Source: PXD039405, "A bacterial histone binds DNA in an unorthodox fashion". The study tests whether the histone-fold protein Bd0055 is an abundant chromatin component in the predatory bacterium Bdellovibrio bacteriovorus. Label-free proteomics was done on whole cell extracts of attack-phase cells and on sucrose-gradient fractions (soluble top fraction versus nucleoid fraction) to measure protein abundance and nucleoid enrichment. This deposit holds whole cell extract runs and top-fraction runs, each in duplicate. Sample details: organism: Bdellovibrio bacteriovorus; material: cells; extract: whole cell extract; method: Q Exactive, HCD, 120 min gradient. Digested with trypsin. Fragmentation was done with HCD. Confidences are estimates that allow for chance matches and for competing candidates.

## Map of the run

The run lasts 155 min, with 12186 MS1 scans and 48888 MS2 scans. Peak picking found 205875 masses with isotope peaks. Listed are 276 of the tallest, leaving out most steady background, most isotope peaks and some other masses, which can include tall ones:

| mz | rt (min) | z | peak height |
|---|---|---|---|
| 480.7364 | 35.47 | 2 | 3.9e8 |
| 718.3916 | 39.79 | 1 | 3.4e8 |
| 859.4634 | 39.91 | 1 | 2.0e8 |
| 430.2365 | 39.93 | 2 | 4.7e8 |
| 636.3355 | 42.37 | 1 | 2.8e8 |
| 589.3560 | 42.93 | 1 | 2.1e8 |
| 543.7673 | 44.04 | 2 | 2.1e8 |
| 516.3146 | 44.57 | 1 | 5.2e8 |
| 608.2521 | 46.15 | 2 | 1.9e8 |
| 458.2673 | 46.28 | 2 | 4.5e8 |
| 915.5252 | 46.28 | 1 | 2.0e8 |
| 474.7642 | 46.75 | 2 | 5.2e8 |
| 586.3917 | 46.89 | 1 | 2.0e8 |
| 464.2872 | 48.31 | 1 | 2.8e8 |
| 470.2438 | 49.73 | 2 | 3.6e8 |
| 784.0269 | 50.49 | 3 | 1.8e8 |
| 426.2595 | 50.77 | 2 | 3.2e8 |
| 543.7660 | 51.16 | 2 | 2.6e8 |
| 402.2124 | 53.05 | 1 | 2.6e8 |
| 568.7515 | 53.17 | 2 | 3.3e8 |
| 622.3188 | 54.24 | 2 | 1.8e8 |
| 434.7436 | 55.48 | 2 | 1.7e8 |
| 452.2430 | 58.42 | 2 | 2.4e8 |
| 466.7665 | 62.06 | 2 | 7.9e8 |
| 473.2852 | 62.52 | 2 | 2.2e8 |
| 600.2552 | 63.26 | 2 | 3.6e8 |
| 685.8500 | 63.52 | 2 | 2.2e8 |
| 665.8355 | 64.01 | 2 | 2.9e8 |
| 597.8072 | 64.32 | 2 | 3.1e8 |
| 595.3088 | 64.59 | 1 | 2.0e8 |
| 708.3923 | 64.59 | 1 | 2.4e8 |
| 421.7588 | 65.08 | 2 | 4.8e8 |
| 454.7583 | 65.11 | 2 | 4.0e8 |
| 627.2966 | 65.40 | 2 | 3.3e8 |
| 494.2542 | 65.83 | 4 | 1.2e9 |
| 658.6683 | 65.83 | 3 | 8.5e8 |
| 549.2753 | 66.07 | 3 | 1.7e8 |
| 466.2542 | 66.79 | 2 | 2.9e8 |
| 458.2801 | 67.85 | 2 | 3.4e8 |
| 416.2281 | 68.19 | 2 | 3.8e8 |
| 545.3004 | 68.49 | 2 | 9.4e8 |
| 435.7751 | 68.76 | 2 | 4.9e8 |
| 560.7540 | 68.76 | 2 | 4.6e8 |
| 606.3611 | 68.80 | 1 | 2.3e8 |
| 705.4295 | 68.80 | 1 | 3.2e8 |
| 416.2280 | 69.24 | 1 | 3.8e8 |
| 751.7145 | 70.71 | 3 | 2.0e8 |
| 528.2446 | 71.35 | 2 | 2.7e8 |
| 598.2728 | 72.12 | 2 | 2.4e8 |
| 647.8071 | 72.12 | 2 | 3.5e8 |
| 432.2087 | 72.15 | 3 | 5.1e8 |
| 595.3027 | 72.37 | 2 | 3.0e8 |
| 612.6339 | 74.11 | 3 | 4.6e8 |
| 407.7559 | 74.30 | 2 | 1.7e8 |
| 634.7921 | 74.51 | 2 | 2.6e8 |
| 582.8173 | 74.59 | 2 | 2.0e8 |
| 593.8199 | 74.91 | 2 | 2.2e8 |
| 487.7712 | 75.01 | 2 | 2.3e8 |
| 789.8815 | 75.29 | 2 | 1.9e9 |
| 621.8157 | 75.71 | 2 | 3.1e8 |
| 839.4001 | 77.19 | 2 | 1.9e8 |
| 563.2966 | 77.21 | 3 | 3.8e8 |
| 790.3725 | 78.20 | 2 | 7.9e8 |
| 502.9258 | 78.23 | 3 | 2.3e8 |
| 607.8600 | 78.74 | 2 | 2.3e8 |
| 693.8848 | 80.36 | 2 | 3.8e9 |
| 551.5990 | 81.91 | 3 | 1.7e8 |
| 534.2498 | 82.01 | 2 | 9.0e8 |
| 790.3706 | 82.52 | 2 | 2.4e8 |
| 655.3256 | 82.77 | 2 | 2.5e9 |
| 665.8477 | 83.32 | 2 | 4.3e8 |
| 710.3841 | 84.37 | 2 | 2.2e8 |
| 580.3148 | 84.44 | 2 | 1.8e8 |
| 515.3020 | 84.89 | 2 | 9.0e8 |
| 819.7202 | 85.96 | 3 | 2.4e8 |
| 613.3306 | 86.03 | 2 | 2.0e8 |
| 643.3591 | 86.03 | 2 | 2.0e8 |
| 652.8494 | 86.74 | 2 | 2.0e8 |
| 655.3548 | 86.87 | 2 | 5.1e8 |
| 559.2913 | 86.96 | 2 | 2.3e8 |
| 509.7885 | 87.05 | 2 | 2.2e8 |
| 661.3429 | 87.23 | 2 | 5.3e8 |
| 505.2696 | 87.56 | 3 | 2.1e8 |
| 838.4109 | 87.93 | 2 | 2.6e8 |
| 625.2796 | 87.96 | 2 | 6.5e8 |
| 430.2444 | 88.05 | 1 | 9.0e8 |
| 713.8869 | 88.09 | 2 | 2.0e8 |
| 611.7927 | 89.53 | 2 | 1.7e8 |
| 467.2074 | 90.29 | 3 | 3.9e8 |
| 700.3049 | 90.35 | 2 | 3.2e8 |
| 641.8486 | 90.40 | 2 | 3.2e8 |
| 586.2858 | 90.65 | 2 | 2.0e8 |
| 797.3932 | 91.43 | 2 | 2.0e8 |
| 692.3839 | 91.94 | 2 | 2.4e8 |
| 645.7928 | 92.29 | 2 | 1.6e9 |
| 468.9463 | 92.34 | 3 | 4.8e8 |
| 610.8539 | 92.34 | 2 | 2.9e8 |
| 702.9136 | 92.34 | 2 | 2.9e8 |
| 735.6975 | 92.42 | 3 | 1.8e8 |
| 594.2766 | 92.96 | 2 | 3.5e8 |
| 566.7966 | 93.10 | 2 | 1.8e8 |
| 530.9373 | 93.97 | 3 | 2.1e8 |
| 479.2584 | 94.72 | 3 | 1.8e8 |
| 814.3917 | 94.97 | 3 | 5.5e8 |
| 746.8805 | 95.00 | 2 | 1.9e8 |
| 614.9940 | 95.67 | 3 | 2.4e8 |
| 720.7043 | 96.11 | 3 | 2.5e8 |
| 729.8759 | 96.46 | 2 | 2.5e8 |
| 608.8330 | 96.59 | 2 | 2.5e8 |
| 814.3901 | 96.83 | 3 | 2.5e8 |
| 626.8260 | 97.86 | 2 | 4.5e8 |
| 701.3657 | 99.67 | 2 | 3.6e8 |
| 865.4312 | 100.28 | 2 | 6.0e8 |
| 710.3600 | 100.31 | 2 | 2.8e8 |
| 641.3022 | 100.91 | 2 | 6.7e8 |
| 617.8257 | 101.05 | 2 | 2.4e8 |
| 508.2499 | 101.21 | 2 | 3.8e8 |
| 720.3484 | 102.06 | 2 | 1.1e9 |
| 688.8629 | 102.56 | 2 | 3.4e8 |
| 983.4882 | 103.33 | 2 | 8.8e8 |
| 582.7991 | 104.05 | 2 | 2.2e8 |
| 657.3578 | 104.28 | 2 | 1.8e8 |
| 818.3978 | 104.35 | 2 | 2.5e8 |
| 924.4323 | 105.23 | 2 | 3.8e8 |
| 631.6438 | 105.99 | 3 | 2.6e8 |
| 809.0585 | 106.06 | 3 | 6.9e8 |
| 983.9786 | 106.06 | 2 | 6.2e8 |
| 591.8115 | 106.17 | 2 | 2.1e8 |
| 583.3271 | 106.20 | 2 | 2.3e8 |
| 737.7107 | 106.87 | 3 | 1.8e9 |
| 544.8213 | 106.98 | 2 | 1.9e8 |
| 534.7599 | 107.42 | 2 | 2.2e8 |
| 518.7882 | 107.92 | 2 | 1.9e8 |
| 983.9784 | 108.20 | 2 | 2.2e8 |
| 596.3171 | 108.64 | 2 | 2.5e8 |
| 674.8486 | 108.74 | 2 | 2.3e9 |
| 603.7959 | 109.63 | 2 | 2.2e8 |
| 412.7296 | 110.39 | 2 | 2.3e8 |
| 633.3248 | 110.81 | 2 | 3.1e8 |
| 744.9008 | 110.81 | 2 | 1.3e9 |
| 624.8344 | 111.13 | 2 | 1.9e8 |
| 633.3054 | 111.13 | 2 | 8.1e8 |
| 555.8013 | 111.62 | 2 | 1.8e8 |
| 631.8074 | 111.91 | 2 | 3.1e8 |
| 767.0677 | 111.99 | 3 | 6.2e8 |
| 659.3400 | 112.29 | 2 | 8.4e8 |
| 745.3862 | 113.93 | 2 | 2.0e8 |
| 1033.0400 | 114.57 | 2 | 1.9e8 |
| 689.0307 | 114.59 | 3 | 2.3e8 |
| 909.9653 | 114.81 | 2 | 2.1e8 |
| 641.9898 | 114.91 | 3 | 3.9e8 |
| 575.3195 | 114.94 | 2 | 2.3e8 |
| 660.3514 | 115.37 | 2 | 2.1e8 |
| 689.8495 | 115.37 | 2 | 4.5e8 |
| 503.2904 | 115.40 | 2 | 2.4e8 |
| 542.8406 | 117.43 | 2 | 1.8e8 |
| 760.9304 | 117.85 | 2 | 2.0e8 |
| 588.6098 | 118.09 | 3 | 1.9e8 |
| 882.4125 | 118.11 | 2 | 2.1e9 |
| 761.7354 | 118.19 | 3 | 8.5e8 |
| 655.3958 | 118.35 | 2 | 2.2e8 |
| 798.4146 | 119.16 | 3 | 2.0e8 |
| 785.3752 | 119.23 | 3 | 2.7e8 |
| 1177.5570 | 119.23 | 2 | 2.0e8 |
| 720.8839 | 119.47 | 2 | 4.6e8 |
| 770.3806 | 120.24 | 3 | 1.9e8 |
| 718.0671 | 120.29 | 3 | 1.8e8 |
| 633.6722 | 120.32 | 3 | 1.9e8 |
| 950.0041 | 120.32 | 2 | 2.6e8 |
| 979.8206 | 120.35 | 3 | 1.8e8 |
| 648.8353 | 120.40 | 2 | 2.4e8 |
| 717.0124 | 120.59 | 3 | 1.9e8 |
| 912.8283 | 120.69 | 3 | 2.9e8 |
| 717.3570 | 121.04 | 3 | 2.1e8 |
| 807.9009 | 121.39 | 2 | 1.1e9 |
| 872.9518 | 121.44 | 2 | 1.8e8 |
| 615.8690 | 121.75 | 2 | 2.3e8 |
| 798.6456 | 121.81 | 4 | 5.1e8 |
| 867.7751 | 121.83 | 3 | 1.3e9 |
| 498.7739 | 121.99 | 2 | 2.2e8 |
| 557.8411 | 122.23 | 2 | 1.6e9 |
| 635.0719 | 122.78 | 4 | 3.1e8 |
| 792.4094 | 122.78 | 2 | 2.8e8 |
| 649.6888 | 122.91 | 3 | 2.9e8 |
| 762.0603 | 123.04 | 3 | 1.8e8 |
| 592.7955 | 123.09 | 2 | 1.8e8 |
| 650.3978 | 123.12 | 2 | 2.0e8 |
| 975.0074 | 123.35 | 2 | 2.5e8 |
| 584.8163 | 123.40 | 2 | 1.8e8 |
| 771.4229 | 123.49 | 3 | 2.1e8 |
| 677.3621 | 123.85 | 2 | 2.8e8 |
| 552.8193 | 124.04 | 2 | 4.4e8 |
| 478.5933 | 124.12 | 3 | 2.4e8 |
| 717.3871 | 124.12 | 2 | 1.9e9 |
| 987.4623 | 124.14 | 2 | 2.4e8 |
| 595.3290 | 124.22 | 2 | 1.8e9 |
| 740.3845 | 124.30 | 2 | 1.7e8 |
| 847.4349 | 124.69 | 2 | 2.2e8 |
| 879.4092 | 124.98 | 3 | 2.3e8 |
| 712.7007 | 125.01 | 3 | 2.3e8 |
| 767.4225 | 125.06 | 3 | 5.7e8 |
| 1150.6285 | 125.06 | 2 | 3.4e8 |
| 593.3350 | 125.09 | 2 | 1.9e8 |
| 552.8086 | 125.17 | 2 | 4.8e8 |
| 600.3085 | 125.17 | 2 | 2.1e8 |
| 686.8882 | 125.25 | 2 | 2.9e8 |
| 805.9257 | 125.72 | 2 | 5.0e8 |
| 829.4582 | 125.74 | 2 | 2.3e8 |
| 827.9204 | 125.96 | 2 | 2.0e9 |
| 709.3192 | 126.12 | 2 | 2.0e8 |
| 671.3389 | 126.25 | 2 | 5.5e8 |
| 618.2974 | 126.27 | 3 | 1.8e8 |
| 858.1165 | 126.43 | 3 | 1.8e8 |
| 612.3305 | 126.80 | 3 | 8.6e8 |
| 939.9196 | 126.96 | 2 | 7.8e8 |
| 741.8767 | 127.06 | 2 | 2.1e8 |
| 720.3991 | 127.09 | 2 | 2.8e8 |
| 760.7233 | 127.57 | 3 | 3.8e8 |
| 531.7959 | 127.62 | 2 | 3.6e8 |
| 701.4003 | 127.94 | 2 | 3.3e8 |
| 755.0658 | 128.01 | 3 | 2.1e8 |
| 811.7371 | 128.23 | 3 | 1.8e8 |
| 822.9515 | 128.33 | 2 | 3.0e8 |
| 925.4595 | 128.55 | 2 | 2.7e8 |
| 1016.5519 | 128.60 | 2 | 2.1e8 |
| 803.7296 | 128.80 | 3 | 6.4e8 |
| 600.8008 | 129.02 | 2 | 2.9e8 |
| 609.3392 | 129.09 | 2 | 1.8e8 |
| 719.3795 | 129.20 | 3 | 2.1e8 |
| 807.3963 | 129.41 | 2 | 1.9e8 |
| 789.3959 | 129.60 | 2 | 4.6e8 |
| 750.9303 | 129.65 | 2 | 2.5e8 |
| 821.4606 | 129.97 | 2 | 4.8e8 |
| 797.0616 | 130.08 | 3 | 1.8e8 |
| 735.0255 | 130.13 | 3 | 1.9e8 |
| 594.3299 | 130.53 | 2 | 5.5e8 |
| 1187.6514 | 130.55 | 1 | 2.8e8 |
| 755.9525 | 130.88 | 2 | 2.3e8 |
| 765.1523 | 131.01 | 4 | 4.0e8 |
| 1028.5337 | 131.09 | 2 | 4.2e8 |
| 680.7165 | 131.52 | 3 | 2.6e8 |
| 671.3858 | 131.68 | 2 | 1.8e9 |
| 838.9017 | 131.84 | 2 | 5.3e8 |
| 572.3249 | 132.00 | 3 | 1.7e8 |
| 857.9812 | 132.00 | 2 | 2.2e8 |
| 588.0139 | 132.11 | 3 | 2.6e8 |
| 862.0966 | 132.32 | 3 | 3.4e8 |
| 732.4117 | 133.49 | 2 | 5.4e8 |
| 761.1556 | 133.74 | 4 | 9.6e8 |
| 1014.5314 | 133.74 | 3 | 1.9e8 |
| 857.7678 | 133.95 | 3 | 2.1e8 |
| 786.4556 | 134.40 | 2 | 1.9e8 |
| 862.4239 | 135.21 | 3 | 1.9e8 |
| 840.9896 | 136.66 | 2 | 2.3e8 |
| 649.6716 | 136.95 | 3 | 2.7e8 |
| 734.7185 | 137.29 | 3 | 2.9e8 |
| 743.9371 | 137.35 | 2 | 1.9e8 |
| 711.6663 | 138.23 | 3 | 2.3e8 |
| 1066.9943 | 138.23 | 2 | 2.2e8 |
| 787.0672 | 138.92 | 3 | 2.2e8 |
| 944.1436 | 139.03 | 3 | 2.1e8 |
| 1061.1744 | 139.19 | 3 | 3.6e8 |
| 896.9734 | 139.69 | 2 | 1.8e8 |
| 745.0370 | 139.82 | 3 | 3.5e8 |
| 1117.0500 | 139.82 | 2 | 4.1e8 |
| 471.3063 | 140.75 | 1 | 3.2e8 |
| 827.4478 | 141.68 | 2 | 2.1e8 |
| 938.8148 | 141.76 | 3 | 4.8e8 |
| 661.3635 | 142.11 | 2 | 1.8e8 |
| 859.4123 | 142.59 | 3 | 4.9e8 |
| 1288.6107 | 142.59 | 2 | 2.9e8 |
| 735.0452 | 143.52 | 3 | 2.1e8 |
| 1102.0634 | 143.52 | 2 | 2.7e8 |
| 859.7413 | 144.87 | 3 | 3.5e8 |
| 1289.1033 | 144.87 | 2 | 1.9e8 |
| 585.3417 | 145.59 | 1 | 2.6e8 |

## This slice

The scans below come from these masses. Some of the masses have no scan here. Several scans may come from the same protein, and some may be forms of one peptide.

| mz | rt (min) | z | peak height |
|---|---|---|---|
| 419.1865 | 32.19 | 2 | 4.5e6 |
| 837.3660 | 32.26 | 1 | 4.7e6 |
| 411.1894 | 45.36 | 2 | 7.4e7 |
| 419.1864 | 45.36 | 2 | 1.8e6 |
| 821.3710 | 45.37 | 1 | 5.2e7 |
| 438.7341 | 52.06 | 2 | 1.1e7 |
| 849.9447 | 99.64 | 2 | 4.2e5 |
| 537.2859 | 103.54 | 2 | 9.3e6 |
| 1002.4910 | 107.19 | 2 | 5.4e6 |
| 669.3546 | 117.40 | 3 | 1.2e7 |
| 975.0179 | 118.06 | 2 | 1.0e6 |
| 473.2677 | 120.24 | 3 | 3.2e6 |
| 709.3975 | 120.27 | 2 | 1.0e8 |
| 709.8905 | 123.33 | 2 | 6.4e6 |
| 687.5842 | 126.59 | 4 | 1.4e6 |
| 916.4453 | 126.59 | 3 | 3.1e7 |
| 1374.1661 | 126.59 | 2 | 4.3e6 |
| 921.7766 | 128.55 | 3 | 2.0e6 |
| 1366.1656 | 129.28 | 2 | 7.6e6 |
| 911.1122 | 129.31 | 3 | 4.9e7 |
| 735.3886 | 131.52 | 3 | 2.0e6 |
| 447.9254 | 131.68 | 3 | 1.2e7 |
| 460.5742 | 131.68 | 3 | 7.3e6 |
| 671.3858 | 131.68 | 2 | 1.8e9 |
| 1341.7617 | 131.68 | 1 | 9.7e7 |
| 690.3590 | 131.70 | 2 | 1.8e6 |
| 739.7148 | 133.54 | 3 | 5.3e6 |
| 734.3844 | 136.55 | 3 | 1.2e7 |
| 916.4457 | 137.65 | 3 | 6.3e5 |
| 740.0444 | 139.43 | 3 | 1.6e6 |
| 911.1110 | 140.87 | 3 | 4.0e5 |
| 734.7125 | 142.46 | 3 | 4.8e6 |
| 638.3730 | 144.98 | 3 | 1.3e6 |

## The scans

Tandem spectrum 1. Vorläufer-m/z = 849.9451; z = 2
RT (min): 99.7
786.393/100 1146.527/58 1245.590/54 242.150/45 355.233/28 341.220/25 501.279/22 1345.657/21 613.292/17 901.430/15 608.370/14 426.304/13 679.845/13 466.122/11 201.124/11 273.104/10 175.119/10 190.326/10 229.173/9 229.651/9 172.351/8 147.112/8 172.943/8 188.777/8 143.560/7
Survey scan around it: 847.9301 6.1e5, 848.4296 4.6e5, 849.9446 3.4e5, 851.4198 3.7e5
Peak annotations: y1 (175.119), y4 (501.279), y7 (786.393), y11 (1146.527), y12 (1245.590), b3 (242.150), b4 (355.233)
First choice: GAILVVSSADGPMPQTR (confidence 0.99)

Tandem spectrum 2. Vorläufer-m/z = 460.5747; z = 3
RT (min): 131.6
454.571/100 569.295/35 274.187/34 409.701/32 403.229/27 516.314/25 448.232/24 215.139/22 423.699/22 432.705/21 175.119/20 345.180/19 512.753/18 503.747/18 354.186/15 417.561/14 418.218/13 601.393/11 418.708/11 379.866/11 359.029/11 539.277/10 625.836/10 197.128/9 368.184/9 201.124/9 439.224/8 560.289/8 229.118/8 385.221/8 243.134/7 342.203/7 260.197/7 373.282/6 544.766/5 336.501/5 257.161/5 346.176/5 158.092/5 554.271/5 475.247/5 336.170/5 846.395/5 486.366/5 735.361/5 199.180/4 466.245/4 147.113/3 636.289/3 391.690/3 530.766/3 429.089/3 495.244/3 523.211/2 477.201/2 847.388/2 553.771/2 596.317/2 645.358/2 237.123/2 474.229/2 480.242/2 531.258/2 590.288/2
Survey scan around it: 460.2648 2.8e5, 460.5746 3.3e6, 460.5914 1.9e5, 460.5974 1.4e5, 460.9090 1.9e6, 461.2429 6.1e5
Peak annotations: y1 (175.119), y2 (274.187), y3 (403.229), y4 (516.314), y5 (645.358), y8^2 (512.753), y9^2 (569.295), y9^3 (379.866), y10^2 (625.836), y10^3 (417.561), b2 (243.134), b4 (523.211), b5 (636.289), b6 (735.361), y1-NH3 (158.092), y2-NH3 (257.161), y3-H2O (385.221), y8-H2O^2 (503.747), y9-H2O^2 (560.289), b7-H2O (846.395), a2 (215.139), precursor-H2O^3 (454.571), VE-CO internal (201.124), VE internal (229.118), LVE internal (342.203)
First choice: ELLELVELEVR and a calcium ion in place of two protons (+37.947 Da), position not fixed by the fragments (confidence 0.90)

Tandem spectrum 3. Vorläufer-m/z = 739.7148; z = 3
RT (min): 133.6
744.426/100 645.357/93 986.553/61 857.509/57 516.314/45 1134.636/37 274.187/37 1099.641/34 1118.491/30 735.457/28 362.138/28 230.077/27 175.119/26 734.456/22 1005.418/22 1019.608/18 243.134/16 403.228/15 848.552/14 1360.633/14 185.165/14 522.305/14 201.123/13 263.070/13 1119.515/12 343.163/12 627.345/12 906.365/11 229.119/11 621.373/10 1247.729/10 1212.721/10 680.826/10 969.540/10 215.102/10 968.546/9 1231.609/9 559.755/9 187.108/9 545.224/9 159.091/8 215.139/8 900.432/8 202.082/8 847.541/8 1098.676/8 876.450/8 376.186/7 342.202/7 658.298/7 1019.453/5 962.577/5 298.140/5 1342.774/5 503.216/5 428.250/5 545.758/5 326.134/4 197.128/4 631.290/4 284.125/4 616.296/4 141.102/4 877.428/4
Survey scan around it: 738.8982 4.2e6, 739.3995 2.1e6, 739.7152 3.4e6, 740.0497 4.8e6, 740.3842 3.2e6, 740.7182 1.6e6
Against scan 2, the neutral mass is about 837.42 Da heavier. Shared peaks include scan 2's y1, y2, y3, y4 and y5. Moved by the same mass: scan 2's b4 to 1360.633 (b11 here).
Peak annotations: y1 (175.119), y2 (274.187), y3 (403.228), y4 (516.314), y5 (645.357), y6 (744.426), y7 (857.509), y8 (986.553), y9 (1099.641), y10 (1212.721), b2 (215.102), b3 (362.138), b8 (1005.418), b8^2 (503.216), b9 (1118.491), b9^2 (559.755), b10^2 (616.296), b11 (1360.633), b11^2 (680.826), y5-H2O (627.345), y8-H2O (968.546), b3-CH4SO (298.140), a2 (187.108), VE-CO internal (201.123), EL-CO internal (215.139), VE internal (229.119), EL internal (243.134), DM[Oxidation] internal (263.070), ELV internal (342.202), K[Carbamidomethyl]EL internal (428.250), DDK[Carbamidomethyl]E internal (545.224)
First choice: VDM[Oxidation]VDDK[Carbamidomethyl]ELLELVELEVR (confidence 0.70)

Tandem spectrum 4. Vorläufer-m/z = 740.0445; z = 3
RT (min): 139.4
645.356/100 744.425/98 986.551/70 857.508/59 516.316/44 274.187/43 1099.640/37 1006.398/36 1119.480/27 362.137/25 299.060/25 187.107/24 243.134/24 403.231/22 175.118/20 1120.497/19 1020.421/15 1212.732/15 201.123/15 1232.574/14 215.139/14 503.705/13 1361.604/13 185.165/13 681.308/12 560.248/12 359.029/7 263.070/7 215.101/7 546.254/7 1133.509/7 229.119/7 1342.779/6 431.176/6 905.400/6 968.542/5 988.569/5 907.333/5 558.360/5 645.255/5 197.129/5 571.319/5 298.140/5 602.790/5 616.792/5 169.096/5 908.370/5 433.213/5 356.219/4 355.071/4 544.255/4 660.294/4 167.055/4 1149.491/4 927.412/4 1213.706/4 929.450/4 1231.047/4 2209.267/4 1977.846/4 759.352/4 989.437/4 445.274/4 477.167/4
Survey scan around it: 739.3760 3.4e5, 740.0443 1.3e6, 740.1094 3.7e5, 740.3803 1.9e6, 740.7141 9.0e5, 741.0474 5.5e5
Compared with scan 2, the neutral mass is about 838.41 Da heavier. Shared peaks include scan 2's y1, y2, y3, y4 and y5. Shifted by that mass: scan 2's b4 to 1361.604 (b11 here).
Peak annotations: y1 (175.118), y2 (274.187), y3 (403.231), y4 (516.316), y5 (645.356), y6 (744.425), y7 (857.508), y8 (986.551), y9 (1099.640), y10 (1212.732), b2 (215.101), b3 (362.137), b8 (1006.398), b8^2 (503.705), b9 (1119.480), b9^2 (560.248), b10 (1232.574), b10^2 (616.792), b11 (1361.604), b11^2 (681.308), y8-H2O (968.542), b3-CH4SO (298.140), a2 (187.107), VE-CO internal (201.123), EL-CO internal (215.139), VE internal (229.119), EL internal (243.134), DM[Oxidation] internal (263.070), ELL internal (356.219), DK[Carboxymethyl]E internal (431.176), DM[Oxidation]VD internal (477.167)
First choice: VDM[Oxidation]VDDK[Carboxymethyl]ELLELVELEVR (confidence 0.70)

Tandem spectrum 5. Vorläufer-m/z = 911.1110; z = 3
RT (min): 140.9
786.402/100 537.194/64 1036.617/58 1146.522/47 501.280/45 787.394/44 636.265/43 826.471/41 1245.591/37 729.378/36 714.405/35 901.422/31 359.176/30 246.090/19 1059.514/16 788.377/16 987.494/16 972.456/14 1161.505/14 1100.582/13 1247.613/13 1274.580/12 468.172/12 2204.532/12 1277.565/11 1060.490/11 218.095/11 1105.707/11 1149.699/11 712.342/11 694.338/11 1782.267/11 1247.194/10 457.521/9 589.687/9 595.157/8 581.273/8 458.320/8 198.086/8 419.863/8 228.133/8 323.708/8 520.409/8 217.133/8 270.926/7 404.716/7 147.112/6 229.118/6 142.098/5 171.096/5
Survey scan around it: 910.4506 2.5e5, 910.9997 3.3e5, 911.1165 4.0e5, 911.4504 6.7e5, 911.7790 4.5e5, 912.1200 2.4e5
Against scan 1, the neutral mass is about 1032.44 Da heavier. Recurring here: scan 1's y4, y7, y11 and y12. Shifted by that mass: that scan's b3 to 1274.580 (b13 here).
Peak annotations: y4 (501.280), y6 (729.378), y7 (786.402), y8 (901.422), y9 (972.456), y11 (1146.522), y12 (1245.591), b2 (246.090), b3 (359.176), b12 (1161.505), b13 (1274.580), y6-NH3 (712.342), a2 (218.095)
First choice: NMITGAAQMDGAILVVSSADGPMPQTR (confidence 0.90)

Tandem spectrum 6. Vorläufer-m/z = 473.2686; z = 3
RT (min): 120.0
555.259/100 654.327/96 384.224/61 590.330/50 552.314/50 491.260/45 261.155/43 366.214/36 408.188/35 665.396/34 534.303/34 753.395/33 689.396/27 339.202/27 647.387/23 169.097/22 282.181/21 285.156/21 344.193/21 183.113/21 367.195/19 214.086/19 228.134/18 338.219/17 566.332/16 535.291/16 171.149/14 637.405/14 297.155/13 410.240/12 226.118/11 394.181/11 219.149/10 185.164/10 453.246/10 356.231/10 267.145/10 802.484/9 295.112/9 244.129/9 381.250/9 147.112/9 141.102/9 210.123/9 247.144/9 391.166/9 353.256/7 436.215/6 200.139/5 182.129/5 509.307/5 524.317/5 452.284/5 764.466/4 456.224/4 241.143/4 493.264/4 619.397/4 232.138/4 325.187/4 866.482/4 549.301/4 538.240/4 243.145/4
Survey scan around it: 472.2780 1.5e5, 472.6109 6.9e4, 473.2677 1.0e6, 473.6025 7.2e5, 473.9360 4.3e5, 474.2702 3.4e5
Peak annotations: y1 (147.112), y2 (261.155), y3 (408.188), y4 (555.259), y5 (654.327), y6 (753.395), y7 (866.482), b2 (228.134), b3 (285.156), b4 (384.224), b6 (552.314), b7 (665.396), b8 (764.466), y2-H2O (243.145), y2-NH3 (244.129), y3-CH4SO (344.193), y3-NH3 (391.166), y4-CH4SO (491.260), y5-CH4SO (590.330), y6-CH4SO (689.396), y7-CH4SO (802.484), b2-H2O (210.123), b3-H2O (267.145), b4-H2O (366.214), b4-NH3 (367.195), b6-H2O (534.303), b6-NH3 (535.291), b7-H2O (647.387), a2 (200.139), a4 (356.231), a6 (524.317), a7 (637.405), PA-CO internal (141.102), PA internal (169.097), VF-CO internal (219.149), VF internal (247.144), PAL internal (282.181), FM[Oxidation] internal (295.112), GVPA internal (325.187), VPAL internal (381.250), VFM[Oxidation] internal (394.181)
First choice: QVGVPALVVFM[Oxidation]NK (confidence 0.99)

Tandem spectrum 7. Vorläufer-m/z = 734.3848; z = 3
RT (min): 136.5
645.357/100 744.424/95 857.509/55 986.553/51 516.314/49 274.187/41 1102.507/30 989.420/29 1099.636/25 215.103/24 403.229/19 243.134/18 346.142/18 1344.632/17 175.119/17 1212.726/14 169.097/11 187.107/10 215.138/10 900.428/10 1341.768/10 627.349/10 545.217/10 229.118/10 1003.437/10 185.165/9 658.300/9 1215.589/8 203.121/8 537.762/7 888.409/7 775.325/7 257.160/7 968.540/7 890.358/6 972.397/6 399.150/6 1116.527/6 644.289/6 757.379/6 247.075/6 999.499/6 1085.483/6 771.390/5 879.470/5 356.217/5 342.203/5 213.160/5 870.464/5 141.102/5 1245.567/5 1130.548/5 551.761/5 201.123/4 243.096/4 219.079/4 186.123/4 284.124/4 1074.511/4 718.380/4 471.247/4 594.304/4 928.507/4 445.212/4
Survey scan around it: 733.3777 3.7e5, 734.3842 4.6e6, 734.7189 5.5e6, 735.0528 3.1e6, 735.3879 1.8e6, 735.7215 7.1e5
Against scan 2, this peptide measures about 821.43 Da heavier. Shared peaks include that scan's y1, y2, y3, y4 and y5. Shifted by that mass: scan 2's b4 to 1344.632 (b11 here).
Peak annotations: y1 (175.119), y2 (274.187), y3 (403.229), y4 (516.314), y5 (645.357), y6 (744.424), y7 (857.509), y8 (986.553), y9 (1099.636), y10 (1212.726), y11 (1341.768), y15^2 (928.507), b2 (215.103), b3 (346.142), b4 (445.212), b8 (989.420), b9 (1102.507), b9^2 (551.761), b10 (1215.589), b11 (1344.632), y2-NH3 (257.160), y5-H2O (627.349), y8-H2O (968.540), y14-NH3^2 (870.464), b8-NH3 (972.397), b9-NH3 (1085.483), a2 (187.107), a9 (1074.511), LV-CO internal (185.165), VE-CO internal (201.123), LV internal (213.160), EL-CO internal (215.138), DM-CO internal (219.079), VE internal (229.118), EL internal (243.134), DM internal (247.075), ELV internal (342.203), ELL internal (356.217), ELVE internal (471.247), DDK[Carbamidomethyl]E internal (545.217)
First choice: VDMVDDK[Carbamidomethyl]ELLELVELEVR (confidence 0.70)

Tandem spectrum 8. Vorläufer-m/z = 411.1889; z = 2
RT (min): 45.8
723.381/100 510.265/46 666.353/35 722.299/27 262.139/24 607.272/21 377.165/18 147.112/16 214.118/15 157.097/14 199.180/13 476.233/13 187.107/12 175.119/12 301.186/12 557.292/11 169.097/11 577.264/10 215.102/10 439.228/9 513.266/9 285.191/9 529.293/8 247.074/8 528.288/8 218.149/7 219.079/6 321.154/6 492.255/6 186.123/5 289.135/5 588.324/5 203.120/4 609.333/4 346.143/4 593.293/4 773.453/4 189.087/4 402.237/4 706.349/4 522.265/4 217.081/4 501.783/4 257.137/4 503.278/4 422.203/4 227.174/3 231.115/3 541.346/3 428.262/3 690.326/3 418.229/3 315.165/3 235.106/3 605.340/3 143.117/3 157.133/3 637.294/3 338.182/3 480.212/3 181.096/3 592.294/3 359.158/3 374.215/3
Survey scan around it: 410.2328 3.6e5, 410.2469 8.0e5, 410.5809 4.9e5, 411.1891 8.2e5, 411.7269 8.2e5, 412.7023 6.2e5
Peak annotations: y1 (147.112), y2 (262.139), y3 (377.165), y4 (476.233), y5 (607.272), y6 (722.299), b2 (215.102), b3 (346.143), y3-H2O (359.158), a2 (187.107)
First choice: VDMVDDK (confidence 0.99)
Likely interfering peptide: VGGVATYR (2+), giving b2 (157.097), y1 (175.119), b3 (214.118), y2 (338.182), y3 (439.228), y4 (510.265), y5 (609.333), y6 (666.353)

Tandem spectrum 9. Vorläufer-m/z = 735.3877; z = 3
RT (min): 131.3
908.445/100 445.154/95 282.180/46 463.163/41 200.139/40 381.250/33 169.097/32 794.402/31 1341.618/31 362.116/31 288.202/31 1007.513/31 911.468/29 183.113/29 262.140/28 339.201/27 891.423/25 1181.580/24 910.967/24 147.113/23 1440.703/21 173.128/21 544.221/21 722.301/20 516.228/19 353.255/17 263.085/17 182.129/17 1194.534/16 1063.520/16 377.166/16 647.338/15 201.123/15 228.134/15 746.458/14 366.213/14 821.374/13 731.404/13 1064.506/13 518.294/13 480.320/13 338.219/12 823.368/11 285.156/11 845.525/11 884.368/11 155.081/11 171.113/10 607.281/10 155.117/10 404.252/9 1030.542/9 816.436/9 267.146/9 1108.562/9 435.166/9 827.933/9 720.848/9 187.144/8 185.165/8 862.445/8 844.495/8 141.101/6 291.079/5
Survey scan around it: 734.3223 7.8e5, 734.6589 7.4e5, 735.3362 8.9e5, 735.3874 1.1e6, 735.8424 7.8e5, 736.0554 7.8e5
Relative to scan 8, this peptide measures about 1382.78 Da heavier. Recurring here: that scan's y1, y2, y3, y5 and y6.
Peak annotations: y1 (147.113), y2 (262.140), y3 (377.166), y5 (607.281), y6 (722.301), y7 (821.374), y9 (1063.520), y10 (1194.534), y11 (1341.618), y12 (1440.703), y12^2 (720.848), y15^2 (862.445), y16^2 (910.967), b2 (228.134), b3 (285.156), b3-H2O (267.146), b4-H2O (366.213), b8-H2O (746.458), b9-H2O (845.525), a2 (200.139), PAL internal (282.180), VPAL internal (381.250), PALVV internal (480.320), y16^2+i (911.468)
First choice: QVGVPALVVFMNKVDMVDDK (confidence 0.99)

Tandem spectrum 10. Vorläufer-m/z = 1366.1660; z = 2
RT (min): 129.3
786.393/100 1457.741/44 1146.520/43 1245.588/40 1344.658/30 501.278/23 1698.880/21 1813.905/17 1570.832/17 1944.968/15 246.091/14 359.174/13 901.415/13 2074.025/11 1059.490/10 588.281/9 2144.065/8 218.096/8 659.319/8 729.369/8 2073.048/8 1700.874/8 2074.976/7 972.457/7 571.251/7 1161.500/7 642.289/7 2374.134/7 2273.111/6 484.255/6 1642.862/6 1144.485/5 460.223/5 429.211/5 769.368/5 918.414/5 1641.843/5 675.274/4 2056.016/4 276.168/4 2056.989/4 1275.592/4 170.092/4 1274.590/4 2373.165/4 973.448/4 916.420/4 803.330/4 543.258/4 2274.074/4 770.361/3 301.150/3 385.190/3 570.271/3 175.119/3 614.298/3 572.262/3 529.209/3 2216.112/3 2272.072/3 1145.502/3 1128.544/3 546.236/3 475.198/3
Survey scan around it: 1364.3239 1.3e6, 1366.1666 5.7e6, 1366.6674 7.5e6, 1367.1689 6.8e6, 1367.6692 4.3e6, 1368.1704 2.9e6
The same neutral mass as scan 5, at another charge, but 12 min earlier. Shared peaks include scan 5's b13, y4, y6, y7, y8, y9, y11 and y12.
Peak annotations: y1 (175.119), y2 (276.168), y4 (501.278), y6 (729.369), y7 (786.393), y8 (901.415), y9 (972.457), y10 (1059.490), y11 (1146.520), y12 (1245.588), y13 (1344.658), y14 (1457.741), y15 (1570.832), y16 (1641.843), y17 (1698.880), y18 (1813.905), y19 (1944.968), y21 (2144.065), y24 (2373.165), b2 (246.091), b3 (359.174), b4 (460.223), b6 (588.281), b7 (659.319), b9 (918.414), b12 (1161.500), b13 (1274.590), y4-NH3 (484.255), y5-H2O (614.298), b6-H2O (570.271), b6-NH3 (571.251), b7-NH3 (642.289), b8-H2O (769.368), b8-NH3 (770.361), b12-NH3 (1144.485), a2 (218.096), TGAA internal (301.150), b13+i (1275.592)
First choice: NMITGAAQMDGAILVVSSADGPMPQTR (confidence 0.99)

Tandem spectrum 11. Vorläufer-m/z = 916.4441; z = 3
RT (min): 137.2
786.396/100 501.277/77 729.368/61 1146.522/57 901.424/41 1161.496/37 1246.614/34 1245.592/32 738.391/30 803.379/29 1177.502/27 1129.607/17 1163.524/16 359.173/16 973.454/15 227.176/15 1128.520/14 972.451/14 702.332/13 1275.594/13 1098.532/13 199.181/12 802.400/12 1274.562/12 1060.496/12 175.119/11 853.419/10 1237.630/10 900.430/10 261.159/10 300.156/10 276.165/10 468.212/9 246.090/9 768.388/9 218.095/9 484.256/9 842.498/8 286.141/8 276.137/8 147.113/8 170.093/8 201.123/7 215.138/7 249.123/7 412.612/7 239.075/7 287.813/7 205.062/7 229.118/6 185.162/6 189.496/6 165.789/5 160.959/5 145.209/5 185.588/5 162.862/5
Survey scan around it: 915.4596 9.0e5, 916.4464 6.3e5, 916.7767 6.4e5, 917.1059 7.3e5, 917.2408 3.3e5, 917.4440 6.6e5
Relative to scan 10, this peptide measures about 15.99 Da heavier. Shared peaks include that scan's y2, y4, y6, y7, y8, y9, y11 and y12. Moved by the same mass: scan 10's b12 to 1177.502.
Peak annotations: y1 (175.119), y2 (276.165), y4 (501.277), y6 (729.368), y7 (786.396), y8 (901.424), y9 (972.451), y11 (1146.522), y12 (1245.592), b2 (246.090), b3 (359.173), b12 (1177.502), y4-NH3 (484.256), y7-H2O (768.388), y11-H2O (1128.520), a2 (218.095), IL-CO internal (199.181), IT internal (215.138), IL internal (227.176), y9+i (973.454)
First choice: NMITGAAQM[Oxidation]DGAILVVSSADGPMPQTR (confidence 0.85)

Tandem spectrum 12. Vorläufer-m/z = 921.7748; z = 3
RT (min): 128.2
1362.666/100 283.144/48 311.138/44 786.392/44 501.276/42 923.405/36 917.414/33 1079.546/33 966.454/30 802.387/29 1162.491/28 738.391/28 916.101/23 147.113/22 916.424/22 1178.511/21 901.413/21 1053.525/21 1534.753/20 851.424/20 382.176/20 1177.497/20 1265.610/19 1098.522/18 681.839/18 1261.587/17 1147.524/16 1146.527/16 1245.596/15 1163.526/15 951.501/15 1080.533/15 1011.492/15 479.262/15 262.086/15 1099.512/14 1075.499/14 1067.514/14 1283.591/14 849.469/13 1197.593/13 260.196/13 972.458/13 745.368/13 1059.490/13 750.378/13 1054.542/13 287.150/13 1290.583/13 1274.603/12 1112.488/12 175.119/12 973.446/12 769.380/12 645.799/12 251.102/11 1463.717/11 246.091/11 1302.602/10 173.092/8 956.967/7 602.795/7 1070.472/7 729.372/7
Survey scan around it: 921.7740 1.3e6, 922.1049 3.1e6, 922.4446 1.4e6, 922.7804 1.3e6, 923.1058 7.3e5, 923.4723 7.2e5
Compared with scan 11, this peptide measures about 15.99 Da heavier. Shared peaks include that scan's y1, y4, y6, y7, y8, y9, y11 and y12. Shifted by that mass: that scan's b2 to 262.086.
Peak annotations: y1 (175.119), y4 (501.276), y6 (729.372), y7 (786.392), y8 (901.413), y9 (972.458), y10 (1059.490), y11 (1146.527), y12 (1245.596), y21^2 (1080.533), b2 (262.086), precursor-NH3^3 (916.101), y11+i (1147.524)
First choice: NM[Oxidation]ITGAAQM[Oxidation]DGAILVVSSADGPMPQTR (confidence 0.50) / NMITGAAQM[Oxidation]DGAILVVSSADGPM[Oxidation]PQTR (confidence 0.20) / NM[Oxidation]ITGAAQMDGAILVVSSADGPM[Oxidation]PQTR (confidence 0.15)

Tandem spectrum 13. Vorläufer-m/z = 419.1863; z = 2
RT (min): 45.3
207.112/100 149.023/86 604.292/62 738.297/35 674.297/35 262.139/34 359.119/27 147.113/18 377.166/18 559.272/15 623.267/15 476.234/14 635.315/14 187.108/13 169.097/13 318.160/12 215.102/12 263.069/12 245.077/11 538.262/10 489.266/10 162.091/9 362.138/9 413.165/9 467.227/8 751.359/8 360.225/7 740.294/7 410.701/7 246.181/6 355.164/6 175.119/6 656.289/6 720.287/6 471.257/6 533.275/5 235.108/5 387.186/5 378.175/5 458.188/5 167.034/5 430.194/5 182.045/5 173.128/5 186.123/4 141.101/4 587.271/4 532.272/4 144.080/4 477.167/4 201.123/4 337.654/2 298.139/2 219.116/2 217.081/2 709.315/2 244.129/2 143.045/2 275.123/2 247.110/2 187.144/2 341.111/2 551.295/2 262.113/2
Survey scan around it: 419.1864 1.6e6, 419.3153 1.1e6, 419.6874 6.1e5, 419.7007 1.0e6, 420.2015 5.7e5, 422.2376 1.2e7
Relative to scan 8, this peptide measures about 15.99 Da heavier. Shared peaks include scan 8's b2, y1, y2, y3 and y4. Shifted by that mass: scan 8's b3 to 362.138, y5 to 623.267, y6 to 738.297.
Peak annotations: y1 (147.113), y2 (262.139), y3 (377.166), y4 (476.234), y5 (623.267), y6 (738.297), b2 (215.102), b3 (362.138), y2-H2O (244.129), y5-CH4SO (559.272), y6-CH4SO (674.297), y6-H2O (720.287), b3-CH4SO (298.139), a2 (187.108), precursor-CH4SO^2 (387.186), DM[Oxidation]VD internal (477.167)
First choice: VDM[Oxidation]VDDK (confidence 0.99)
Likely interfering peptide: SFDENVK (2+), giving b2 (235.108), y2 (246.181), y3 (360.225), y4 (489.266), y5 (604.292), y6 (751.359)

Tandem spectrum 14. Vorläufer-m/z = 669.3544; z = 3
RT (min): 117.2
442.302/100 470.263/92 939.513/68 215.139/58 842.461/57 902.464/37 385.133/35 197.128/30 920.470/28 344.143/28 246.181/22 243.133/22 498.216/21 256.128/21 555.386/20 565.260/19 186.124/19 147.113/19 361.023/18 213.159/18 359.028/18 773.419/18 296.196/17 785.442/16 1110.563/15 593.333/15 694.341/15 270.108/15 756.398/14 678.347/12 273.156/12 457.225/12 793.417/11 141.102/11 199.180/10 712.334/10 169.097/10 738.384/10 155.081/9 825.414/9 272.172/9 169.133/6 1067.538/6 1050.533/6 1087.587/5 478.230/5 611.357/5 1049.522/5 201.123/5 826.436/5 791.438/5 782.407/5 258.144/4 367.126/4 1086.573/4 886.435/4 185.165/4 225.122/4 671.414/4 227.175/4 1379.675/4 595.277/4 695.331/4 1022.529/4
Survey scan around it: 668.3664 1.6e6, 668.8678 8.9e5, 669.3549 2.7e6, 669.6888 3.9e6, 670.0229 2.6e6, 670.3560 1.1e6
Peak annotations: y1 (147.113), y2 (246.181), y4 (442.302), y5 (555.386), y7 (785.442), y8 (842.461), y9 (939.513), y9^2 (470.263), y10 (1086.573), y13^2 (782.407), b2 (243.133), b7 (920.470), b8 (1067.538), b2-H2O (225.122), b6-H2O (773.419), b7-H2O (902.464), b8-H2O (1049.522), a2 (215.139), PG internal (155.081), PV-CO internal (169.133), PV internal (197.128), LL-CO internal (199.180), LS internal (201.123), LL internal (227.175), PGD internal (270.108), SK[Carbamidomethyl] internal (273.156), PVV internal (296.196), DDI internal (344.143), PGDD internal (385.133), K[Carbamidomethyl]YE internal (478.230), PGDDI internal (498.216), SK[Carbamidomethyl]YE internal (565.260), b8-H2O+i (1050.533)
First choice: ELLSK[Carbamidomethyl]YEFPGDDIPVVK (confidence 0.75)

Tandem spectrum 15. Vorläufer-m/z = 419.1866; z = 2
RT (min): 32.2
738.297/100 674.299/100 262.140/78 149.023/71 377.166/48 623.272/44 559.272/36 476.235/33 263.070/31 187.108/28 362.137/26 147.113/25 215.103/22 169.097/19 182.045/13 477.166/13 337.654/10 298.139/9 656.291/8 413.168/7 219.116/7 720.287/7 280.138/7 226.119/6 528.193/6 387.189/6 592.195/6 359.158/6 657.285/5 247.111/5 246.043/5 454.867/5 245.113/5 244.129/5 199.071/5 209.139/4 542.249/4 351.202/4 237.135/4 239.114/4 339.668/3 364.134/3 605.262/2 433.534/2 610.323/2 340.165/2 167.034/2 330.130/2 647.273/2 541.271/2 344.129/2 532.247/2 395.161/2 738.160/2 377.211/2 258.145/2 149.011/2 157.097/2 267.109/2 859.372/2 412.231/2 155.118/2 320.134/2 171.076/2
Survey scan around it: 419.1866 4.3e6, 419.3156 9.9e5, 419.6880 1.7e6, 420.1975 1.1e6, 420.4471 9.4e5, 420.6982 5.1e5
The same precursor as scan 13, but 13 min earlier. Recurring here: scan 13's b2, b3, y1, y2, y3, y4, y5 and y6.
Peak annotations: y1 (147.113), y2 (262.140), y3 (377.166), y4 (476.235), y5 (623.272), y6 (738.297), b2 (215.103), b3 (362.137), y2-H2O (244.129), y2-NH3 (245.113), y3-H2O (359.158), y5-CH4SO (559.272), y5-H2O (605.262), y6-CH4SO (674.299), y6-H2O (720.287), b3-CH4SO (298.139), b3-H2O (344.129), a2 (187.108), precursor-CH4SO^2 (387.189), M[Oxidation]V-CO internal (219.116), M[Oxidation]V internal (247.111), DM[Oxidation] internal (263.070), VDD internal (330.130), DM[Oxidation]VD internal (477.166)
First choice: VDM[Oxidation]VDDK (confidence 0.99)

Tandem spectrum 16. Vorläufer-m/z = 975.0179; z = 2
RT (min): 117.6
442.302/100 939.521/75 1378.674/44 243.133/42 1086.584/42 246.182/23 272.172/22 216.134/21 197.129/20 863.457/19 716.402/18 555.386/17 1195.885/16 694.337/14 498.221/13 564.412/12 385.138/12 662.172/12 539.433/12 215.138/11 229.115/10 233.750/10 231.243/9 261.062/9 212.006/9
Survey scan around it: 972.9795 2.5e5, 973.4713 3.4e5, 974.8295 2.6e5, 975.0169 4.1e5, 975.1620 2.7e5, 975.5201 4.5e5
Peak annotations: y2 (246.182), y4 (442.302), y5 (555.386), y9 (939.521), y10 (1086.584), y12 (1378.674), b2 (243.133), b7 (863.457), b6-H2O (716.402), a2 (215.138), PV internal (197.129), SK internal (216.134), PGDD internal (385.138), PGDDI internal (498.221)
First choice: ELLSKYEFPGDDIPVVK (confidence 0.90)

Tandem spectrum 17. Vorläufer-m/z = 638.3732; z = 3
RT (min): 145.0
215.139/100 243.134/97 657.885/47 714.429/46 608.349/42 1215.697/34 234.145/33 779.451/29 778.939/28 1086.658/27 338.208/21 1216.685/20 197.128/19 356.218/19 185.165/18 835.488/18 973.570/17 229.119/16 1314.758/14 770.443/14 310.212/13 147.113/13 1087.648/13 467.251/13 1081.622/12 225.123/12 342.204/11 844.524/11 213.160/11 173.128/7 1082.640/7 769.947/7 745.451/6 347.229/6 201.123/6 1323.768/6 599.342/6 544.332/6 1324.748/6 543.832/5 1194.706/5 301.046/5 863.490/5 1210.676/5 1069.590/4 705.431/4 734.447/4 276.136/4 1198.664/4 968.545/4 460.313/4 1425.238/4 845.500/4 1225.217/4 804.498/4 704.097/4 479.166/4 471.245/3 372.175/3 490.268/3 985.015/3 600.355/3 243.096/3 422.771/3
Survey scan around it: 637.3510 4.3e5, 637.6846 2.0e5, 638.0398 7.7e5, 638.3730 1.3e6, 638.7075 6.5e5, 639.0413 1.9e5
Peak annotations: y1 (147.113), y2 (234.145), y3 (347.229), y4 (460.313), y6 (745.451), y7 (844.524), y7^2 (422.771), y8 (973.570), y9 (1086.658), y9^2 (543.832), y10 (1215.697), y10^2 (608.349), y11 (1314.758), y11^2 (657.885), y12^2 (714.429), y13^2 (778.939), y14^2 (835.488), b2 (243.134), b3 (356.218), b11 (1323.768), y10-NH3 (1198.664), y10-H2O^2 (599.342), y12-H2O^2 (705.431), y13-H2O^2 (769.947), y13-NH3^2 (770.443), b2-H2O (225.123), b3-H2O (338.208), b4-H2O (467.251), a2 (215.139), LS-CO internal (173.128), LV-CO internal (185.165), LS internal (201.123), LV internal (213.160), VE internal (229.119), ELV internal (342.204), ELE internal (372.175), ELVE internal (471.245), y9^2+i (544.332)
First choice: ELLELVELEVRELLSK with an M+1 precursor (confidence 0.99)

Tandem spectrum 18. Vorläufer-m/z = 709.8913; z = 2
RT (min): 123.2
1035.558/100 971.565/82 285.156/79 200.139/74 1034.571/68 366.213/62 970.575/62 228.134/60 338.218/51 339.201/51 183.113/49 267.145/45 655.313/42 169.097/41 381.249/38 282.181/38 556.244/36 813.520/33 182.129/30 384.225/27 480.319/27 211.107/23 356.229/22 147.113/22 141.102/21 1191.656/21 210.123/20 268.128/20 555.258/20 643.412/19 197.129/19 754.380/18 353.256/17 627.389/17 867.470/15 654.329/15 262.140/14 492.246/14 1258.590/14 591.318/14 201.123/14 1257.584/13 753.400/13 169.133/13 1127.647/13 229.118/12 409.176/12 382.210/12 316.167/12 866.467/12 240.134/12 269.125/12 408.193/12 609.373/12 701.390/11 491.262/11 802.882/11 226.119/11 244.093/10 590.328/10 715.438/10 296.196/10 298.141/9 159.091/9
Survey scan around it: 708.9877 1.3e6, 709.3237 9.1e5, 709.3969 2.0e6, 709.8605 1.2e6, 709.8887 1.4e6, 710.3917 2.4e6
Against scan 6, the neutral mass is about 0.98 Da heavier. Recurring here: that scan's b2, b3, b4 and y1. Moved by the same mass: that scan's y2 to 262.140, y3 to 409.176, y4 to 556.244, y5 to 655.313, y6 to 754.380.
Peak annotations: y1 (147.113), y2 (262.140), y3 (409.176), y4 (556.244), y5 (655.313), y6 (754.380), y7 (867.470), y9 (1035.558), y11 (1191.656), b2 (228.134), b3 (285.156), b4 (384.225), y4-CH4SO (492.246), y5-CH4SO (591.318), y11-CH4SO (1127.647), b2-H2O (210.123), b2-NH3 (211.107), b3-H2O (267.145), b3-NH3 (268.128), b4-H2O (366.213), a2 (200.139), a4 (356.229), PA-CO internal (141.102), PA internal (169.097), VP-CO internal (169.133), VP internal (197.129), PAL internal (282.181), VPAL internal (381.249), PALVV internal (480.319), PALVVF internal (627.389)
First choice: QVGVPALVVFM[Oxidation]N[Deamidated]K (confidence 0.99)

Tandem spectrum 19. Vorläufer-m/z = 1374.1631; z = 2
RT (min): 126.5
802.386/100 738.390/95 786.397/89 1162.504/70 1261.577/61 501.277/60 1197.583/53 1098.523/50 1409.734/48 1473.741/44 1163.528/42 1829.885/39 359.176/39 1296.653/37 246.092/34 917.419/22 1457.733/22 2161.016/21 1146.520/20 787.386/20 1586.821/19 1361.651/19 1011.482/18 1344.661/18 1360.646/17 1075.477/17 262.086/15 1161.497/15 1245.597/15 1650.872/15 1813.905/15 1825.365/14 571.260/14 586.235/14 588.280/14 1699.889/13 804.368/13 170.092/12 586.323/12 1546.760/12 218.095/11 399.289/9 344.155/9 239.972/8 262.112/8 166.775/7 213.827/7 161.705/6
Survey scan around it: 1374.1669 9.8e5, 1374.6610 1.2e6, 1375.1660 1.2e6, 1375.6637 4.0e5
Same neutral mass as scan 11, in a different charge state, but 11 min earlier. A modification may sit on another residue here, which would move the fragments between the two sites. Shared peaks include that scan's b2, b3 and y4.
Peak annotations: y4 (501.277), y7 (802.386), y8 (917.419), y10 (1075.477), y11 (1162.504), y12 (1261.577), y13 (1360.646), y14 (1473.741), y15 (1586.821), y18 (1829.885), b2 (246.092), b3 (359.176), b6 (588.280), b8 (787.386), b12 (1161.497), y7-CH4SO (738.390), y10-CH4SO (1011.482), y12-CH4SO (1197.583), y13-CH4SO (1296.653), y14-CH4SO (1409.734), y17-CH4SO (1650.872), b6-NH3 (571.260), b19-NH3 (1813.905), a2 (218.095), y13+i (1361.651)
First choice: NMITGAAQMDGAILVVSSADGPM[Oxidation]PQTR (confidence 0.99)

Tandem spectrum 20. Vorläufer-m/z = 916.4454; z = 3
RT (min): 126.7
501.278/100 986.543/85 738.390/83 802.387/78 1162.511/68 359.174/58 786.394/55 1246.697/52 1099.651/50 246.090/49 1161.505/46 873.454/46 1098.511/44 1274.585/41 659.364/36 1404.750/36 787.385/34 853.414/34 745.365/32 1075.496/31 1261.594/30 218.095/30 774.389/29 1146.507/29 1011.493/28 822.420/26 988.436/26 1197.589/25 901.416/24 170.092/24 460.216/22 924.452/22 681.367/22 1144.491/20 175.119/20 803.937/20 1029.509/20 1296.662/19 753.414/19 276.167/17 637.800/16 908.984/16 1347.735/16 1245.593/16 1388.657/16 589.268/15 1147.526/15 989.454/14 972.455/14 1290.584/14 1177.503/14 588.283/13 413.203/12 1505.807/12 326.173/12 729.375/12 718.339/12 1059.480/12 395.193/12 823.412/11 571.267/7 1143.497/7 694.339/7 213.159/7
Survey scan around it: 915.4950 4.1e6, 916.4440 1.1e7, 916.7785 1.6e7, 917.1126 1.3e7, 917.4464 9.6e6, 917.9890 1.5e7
Same neutral mass as scan 19, in a different charge state and at about the same time. Shared peaks include that scan's b6, b8, b12, y4, y7, y10, y11 and y12.
Peak annotations: y1 (175.119), y2 (276.167), y4 (501.278), y6 (745.365), y7 (802.387), y10 (1075.496), y11 (1162.511), y12 (1261.594), b2 (246.090), b3 (359.174), b4 (460.216), b6 (588.283), b8 (787.385), b12 (1161.505), b13 (1274.585), y6-CH4SO (681.367), y7-CH4SO (738.390), y8-CH4SO (853.414), y9-CH4SO (924.452), y11-CH4SO (1098.511), y12-CH4SO (1197.589), y19-NH3^2 (972.455), b12-H2O (1143.497), b12-NH3 (1144.491), a2 (218.095), LV internal (213.159)
First choice: NMITGAAQMDGAILVVSSADGPM[Oxidation]PQTR (confidence 0.98)

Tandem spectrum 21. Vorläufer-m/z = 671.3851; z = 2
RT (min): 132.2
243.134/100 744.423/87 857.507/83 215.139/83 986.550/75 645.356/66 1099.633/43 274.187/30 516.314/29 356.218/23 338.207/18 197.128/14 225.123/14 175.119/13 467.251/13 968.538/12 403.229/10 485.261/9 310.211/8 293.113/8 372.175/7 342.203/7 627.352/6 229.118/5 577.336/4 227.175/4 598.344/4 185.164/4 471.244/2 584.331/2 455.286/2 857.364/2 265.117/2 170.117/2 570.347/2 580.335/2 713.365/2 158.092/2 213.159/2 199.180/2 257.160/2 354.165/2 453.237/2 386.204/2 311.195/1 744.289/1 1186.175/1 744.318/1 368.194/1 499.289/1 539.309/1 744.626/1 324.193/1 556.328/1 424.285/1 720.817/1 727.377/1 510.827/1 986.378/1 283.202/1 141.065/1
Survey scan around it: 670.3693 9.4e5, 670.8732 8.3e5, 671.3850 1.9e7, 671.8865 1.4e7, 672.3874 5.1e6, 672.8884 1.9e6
Relative to scan 2, this peptide measures about 37.95 Da lighter. Shared peaks include scan 2's b2, y1, y2, y3, y4 and y5. Moved by the same mass: scan 2's b4 to 485.261, b5 to 598.344.
Peak annotations: y1 (175.119), y2 (274.187), y3 (403.229), y4 (516.314), y5 (645.356), y6 (744.423), y7 (857.507), y8 (986.550), y9 (1099.633), b2 (243.134), b3 (356.218), b4 (485.261), b5 (598.344), y1-NH3 (158.092), y2-NH3 (257.160), y3-NH3 (386.204), y4-NH3 (499.289), y8-H2O (968.538), b2-H2O (225.123), b3-H2O (338.207), b4-H2O (467.251), b5-H2O (580.335), a2 (215.139), a5 (570.347), LV-CO internal (185.164), LL-CO internal (199.180), LV internal (213.159), LL internal (227.175), VE internal (229.118), ELV-H2O internal (324.193), ELV internal (342.203), ELE-H2O internal (354.165), ELE internal (372.175), LELV internal (455.286), ELVE internal (471.244)
First choice: ELLELVELEVR (confidence 0.99)

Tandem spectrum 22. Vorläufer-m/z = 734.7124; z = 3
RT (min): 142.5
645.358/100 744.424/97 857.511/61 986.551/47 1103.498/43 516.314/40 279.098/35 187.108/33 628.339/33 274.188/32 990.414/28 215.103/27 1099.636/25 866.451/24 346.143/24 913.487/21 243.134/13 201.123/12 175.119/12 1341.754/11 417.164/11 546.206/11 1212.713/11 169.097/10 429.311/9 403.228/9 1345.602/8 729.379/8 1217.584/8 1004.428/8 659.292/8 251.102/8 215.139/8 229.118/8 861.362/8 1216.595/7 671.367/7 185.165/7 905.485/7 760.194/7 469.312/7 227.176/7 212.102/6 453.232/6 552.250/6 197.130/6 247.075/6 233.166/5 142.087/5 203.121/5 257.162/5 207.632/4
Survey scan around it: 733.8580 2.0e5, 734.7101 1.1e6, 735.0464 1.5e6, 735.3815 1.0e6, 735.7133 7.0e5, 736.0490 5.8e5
Against scan 21, this peptide measures about 860.36 Da heavier. The peaks in common include scan 21's y2, y3, y4, y5, y6, y7, y8 and y9. Moved by the same mass: scan 21's b2 to 1103.498 (b9 here).
Peak annotations: y1 (175.119), y2 (274.188), y3 (403.228), y4 (516.314), y5 (645.358), y6 (744.424), y7 (857.511), y8 (986.551), y9 (1099.636), y10 (1212.713), y11 (1341.754), b2 (215.103), b3 (346.143), b7 (861.362), b8 (990.414), b9 (1103.498), b9^2 (552.250), y2-NH3 (257.162), a2 (187.108), VE-CO internal (201.123), EL-CO internal (215.139), LL internal (227.176), VE internal (229.118), EL internal (243.134), DM internal (247.075), DDK[Carboxymethyl] internal (417.164), DDK[Carboxymethyl]E internal (546.206)
First choice: VDMVDDK[Carboxymethyl]ELLELVELEVR (confidence 0.70)

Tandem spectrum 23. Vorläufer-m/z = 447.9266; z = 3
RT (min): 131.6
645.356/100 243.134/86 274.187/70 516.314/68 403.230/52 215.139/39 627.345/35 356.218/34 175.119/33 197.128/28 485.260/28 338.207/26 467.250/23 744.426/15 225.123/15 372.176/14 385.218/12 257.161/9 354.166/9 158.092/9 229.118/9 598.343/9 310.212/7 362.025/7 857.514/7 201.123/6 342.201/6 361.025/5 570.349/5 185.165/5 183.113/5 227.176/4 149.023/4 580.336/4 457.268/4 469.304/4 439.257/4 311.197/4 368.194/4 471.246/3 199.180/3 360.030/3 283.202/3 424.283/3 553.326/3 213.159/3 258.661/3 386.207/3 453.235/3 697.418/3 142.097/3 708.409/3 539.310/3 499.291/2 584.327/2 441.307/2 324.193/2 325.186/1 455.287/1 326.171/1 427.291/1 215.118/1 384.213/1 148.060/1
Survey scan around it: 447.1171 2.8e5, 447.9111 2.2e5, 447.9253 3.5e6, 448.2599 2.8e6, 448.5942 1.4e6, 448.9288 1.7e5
Same neutral mass as scan 21, at another charge. Recurring here: that scan's b5, y1, y2, y3, y4, y5, y6 and y7.
Peak annotations: y1 (175.119), y2 (274.187), y3 (403.230), y4 (516.314), y4^2 (258.661), y5 (645.356), y6 (744.426), y7 (857.514), b2 (243.134), b3 (356.218), b4 (485.260), b5 (598.343), b6 (697.418), y1-NH3 (158.092), y2-NH3 (257.161), y3-H2O (385.218), y3-NH3 (386.207), y4-NH3 (499.291), y5-H2O (627.345), b2-H2O (225.123), b3-H2O (338.207), b4-H2O (467.250), b5-H2O (580.336), a2 (215.139), a4 (457.268), a5 (570.349), LV-CO internal (185.165), LL-CO internal (199.180), VE-CO internal (201.123), LV internal (213.159), LL internal (227.176), VE internal (229.118), ELV-H2O internal (324.193), ELV internal (342.201), ELE-H2O internal (354.166), ELE internal (372.176), LELV internal (455.287), LLEL internal (469.304), ELVE internal (471.246)
First choice: ELLELVELEVR (confidence 0.99)

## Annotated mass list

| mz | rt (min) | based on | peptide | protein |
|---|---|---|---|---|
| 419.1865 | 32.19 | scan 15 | VDM[Oxidation]VDDK | tuf |
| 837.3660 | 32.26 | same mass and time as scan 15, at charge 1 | VDM[Oxidation]VDDK | tuf |
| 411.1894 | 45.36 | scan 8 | VDMVDDK | tuf |
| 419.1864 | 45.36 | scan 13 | VDM[Oxidation]VDDK | tuf |
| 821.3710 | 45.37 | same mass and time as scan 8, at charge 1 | VDMVDDK | tuf |
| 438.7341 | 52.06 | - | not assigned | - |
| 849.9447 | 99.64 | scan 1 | GAILVVSSADGPMPQTR | tuf |
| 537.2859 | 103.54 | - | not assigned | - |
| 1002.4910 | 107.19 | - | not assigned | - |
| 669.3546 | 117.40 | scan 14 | ELLSK[Carbamidomethyl]YEFPGDDIPVVK (uncertain) | tuf, if the peptide is right |
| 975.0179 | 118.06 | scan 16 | ELLSKYEFPGDDIPVVK | tuf |
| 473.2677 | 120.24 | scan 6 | QVGVPALVVFM[Oxidation]NK | tuf |
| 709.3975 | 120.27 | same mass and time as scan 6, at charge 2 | QVGVPALVVFM[Oxidation]NK | tuf |
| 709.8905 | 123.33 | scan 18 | QVGVPALVVFM[Oxidation]N[Deamidated]K | tuf |
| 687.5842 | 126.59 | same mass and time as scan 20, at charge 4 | NMITGAAQMDGAILVVSSADGPM[Oxidation]PQTR | tuf |
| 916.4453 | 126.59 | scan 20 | NMITGAAQMDGAILVVSSADGPM[Oxidation]PQTR | tuf |
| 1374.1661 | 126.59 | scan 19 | NMITGAAQMDGAILVVSSADGPM[Oxidation]PQTR | tuf |
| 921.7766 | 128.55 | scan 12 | NM[Oxidation]ITGAAQM[Oxidation]DGAILVVSSADGPMPQTR (site uncertain) | tuf |
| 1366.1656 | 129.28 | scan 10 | NMITGAAQMDGAILVVSSADGPMPQTR | tuf |
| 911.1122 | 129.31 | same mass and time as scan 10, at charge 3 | NMITGAAQMDGAILVVSSADGPMPQTR | tuf |
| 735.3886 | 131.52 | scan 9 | QVGVPALVVFMNKVDMVDDK | tuf |
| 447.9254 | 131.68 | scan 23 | ELLELVELEVR | tuf |
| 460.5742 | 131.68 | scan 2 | ELLELVELEVR, carrying a calcium ion in place of two protons (+37.947 Da) at an undetermined site | tuf |
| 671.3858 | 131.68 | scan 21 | ELLELVELEVR | tuf |
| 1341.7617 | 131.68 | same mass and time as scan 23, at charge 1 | ELLELVELEVR | tuf |
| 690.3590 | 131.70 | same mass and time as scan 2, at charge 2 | ELLELVELEVR plus a calcium ion in place of two protons (+37.947 Da), site not determined | tuf |
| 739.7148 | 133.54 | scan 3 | VDM[Oxidation]VDDK[Carbamidomethyl]ELLELVELEVR (uncertain) | tuf, if the peptide is right |
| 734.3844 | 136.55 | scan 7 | VDMVDDK[Carbamidomethyl]ELLELVELEVR (uncertain) | tuf, if the peptide is right |
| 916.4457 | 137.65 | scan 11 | NMITGAAQM[Oxidation]DGAILVVSSADGPMPQTR | tuf |
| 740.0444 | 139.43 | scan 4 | VDM[Oxidation]VDDK[Carboxymethyl]ELLELVELEVR (uncertain) | tuf, if the peptide is right |
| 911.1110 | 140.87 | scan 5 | NMITGAAQMDGAILVVSSADGPMPQTR | tuf |
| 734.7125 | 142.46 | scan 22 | VDMVDDK[Carboxymethyl]ELLELVELEVR (uncertain) | tuf, if the peptide is right |
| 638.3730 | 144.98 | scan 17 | ELLELVELEVRELLSK with an M+1 precursor | tuf |

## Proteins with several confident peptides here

- Scans 1, 2, 5, 6, 8, 9, 10, 11, 12, 13, 15, 16, 17, 18, 19, 20, 21 and 23: 8 peptides of Elongation factor Tu (tuf, Q6MJ00). These scans cover residues 91-117 and 125-172 of its 396 residues. Scans 3, 4, 7, 14 and 22 may belong here too.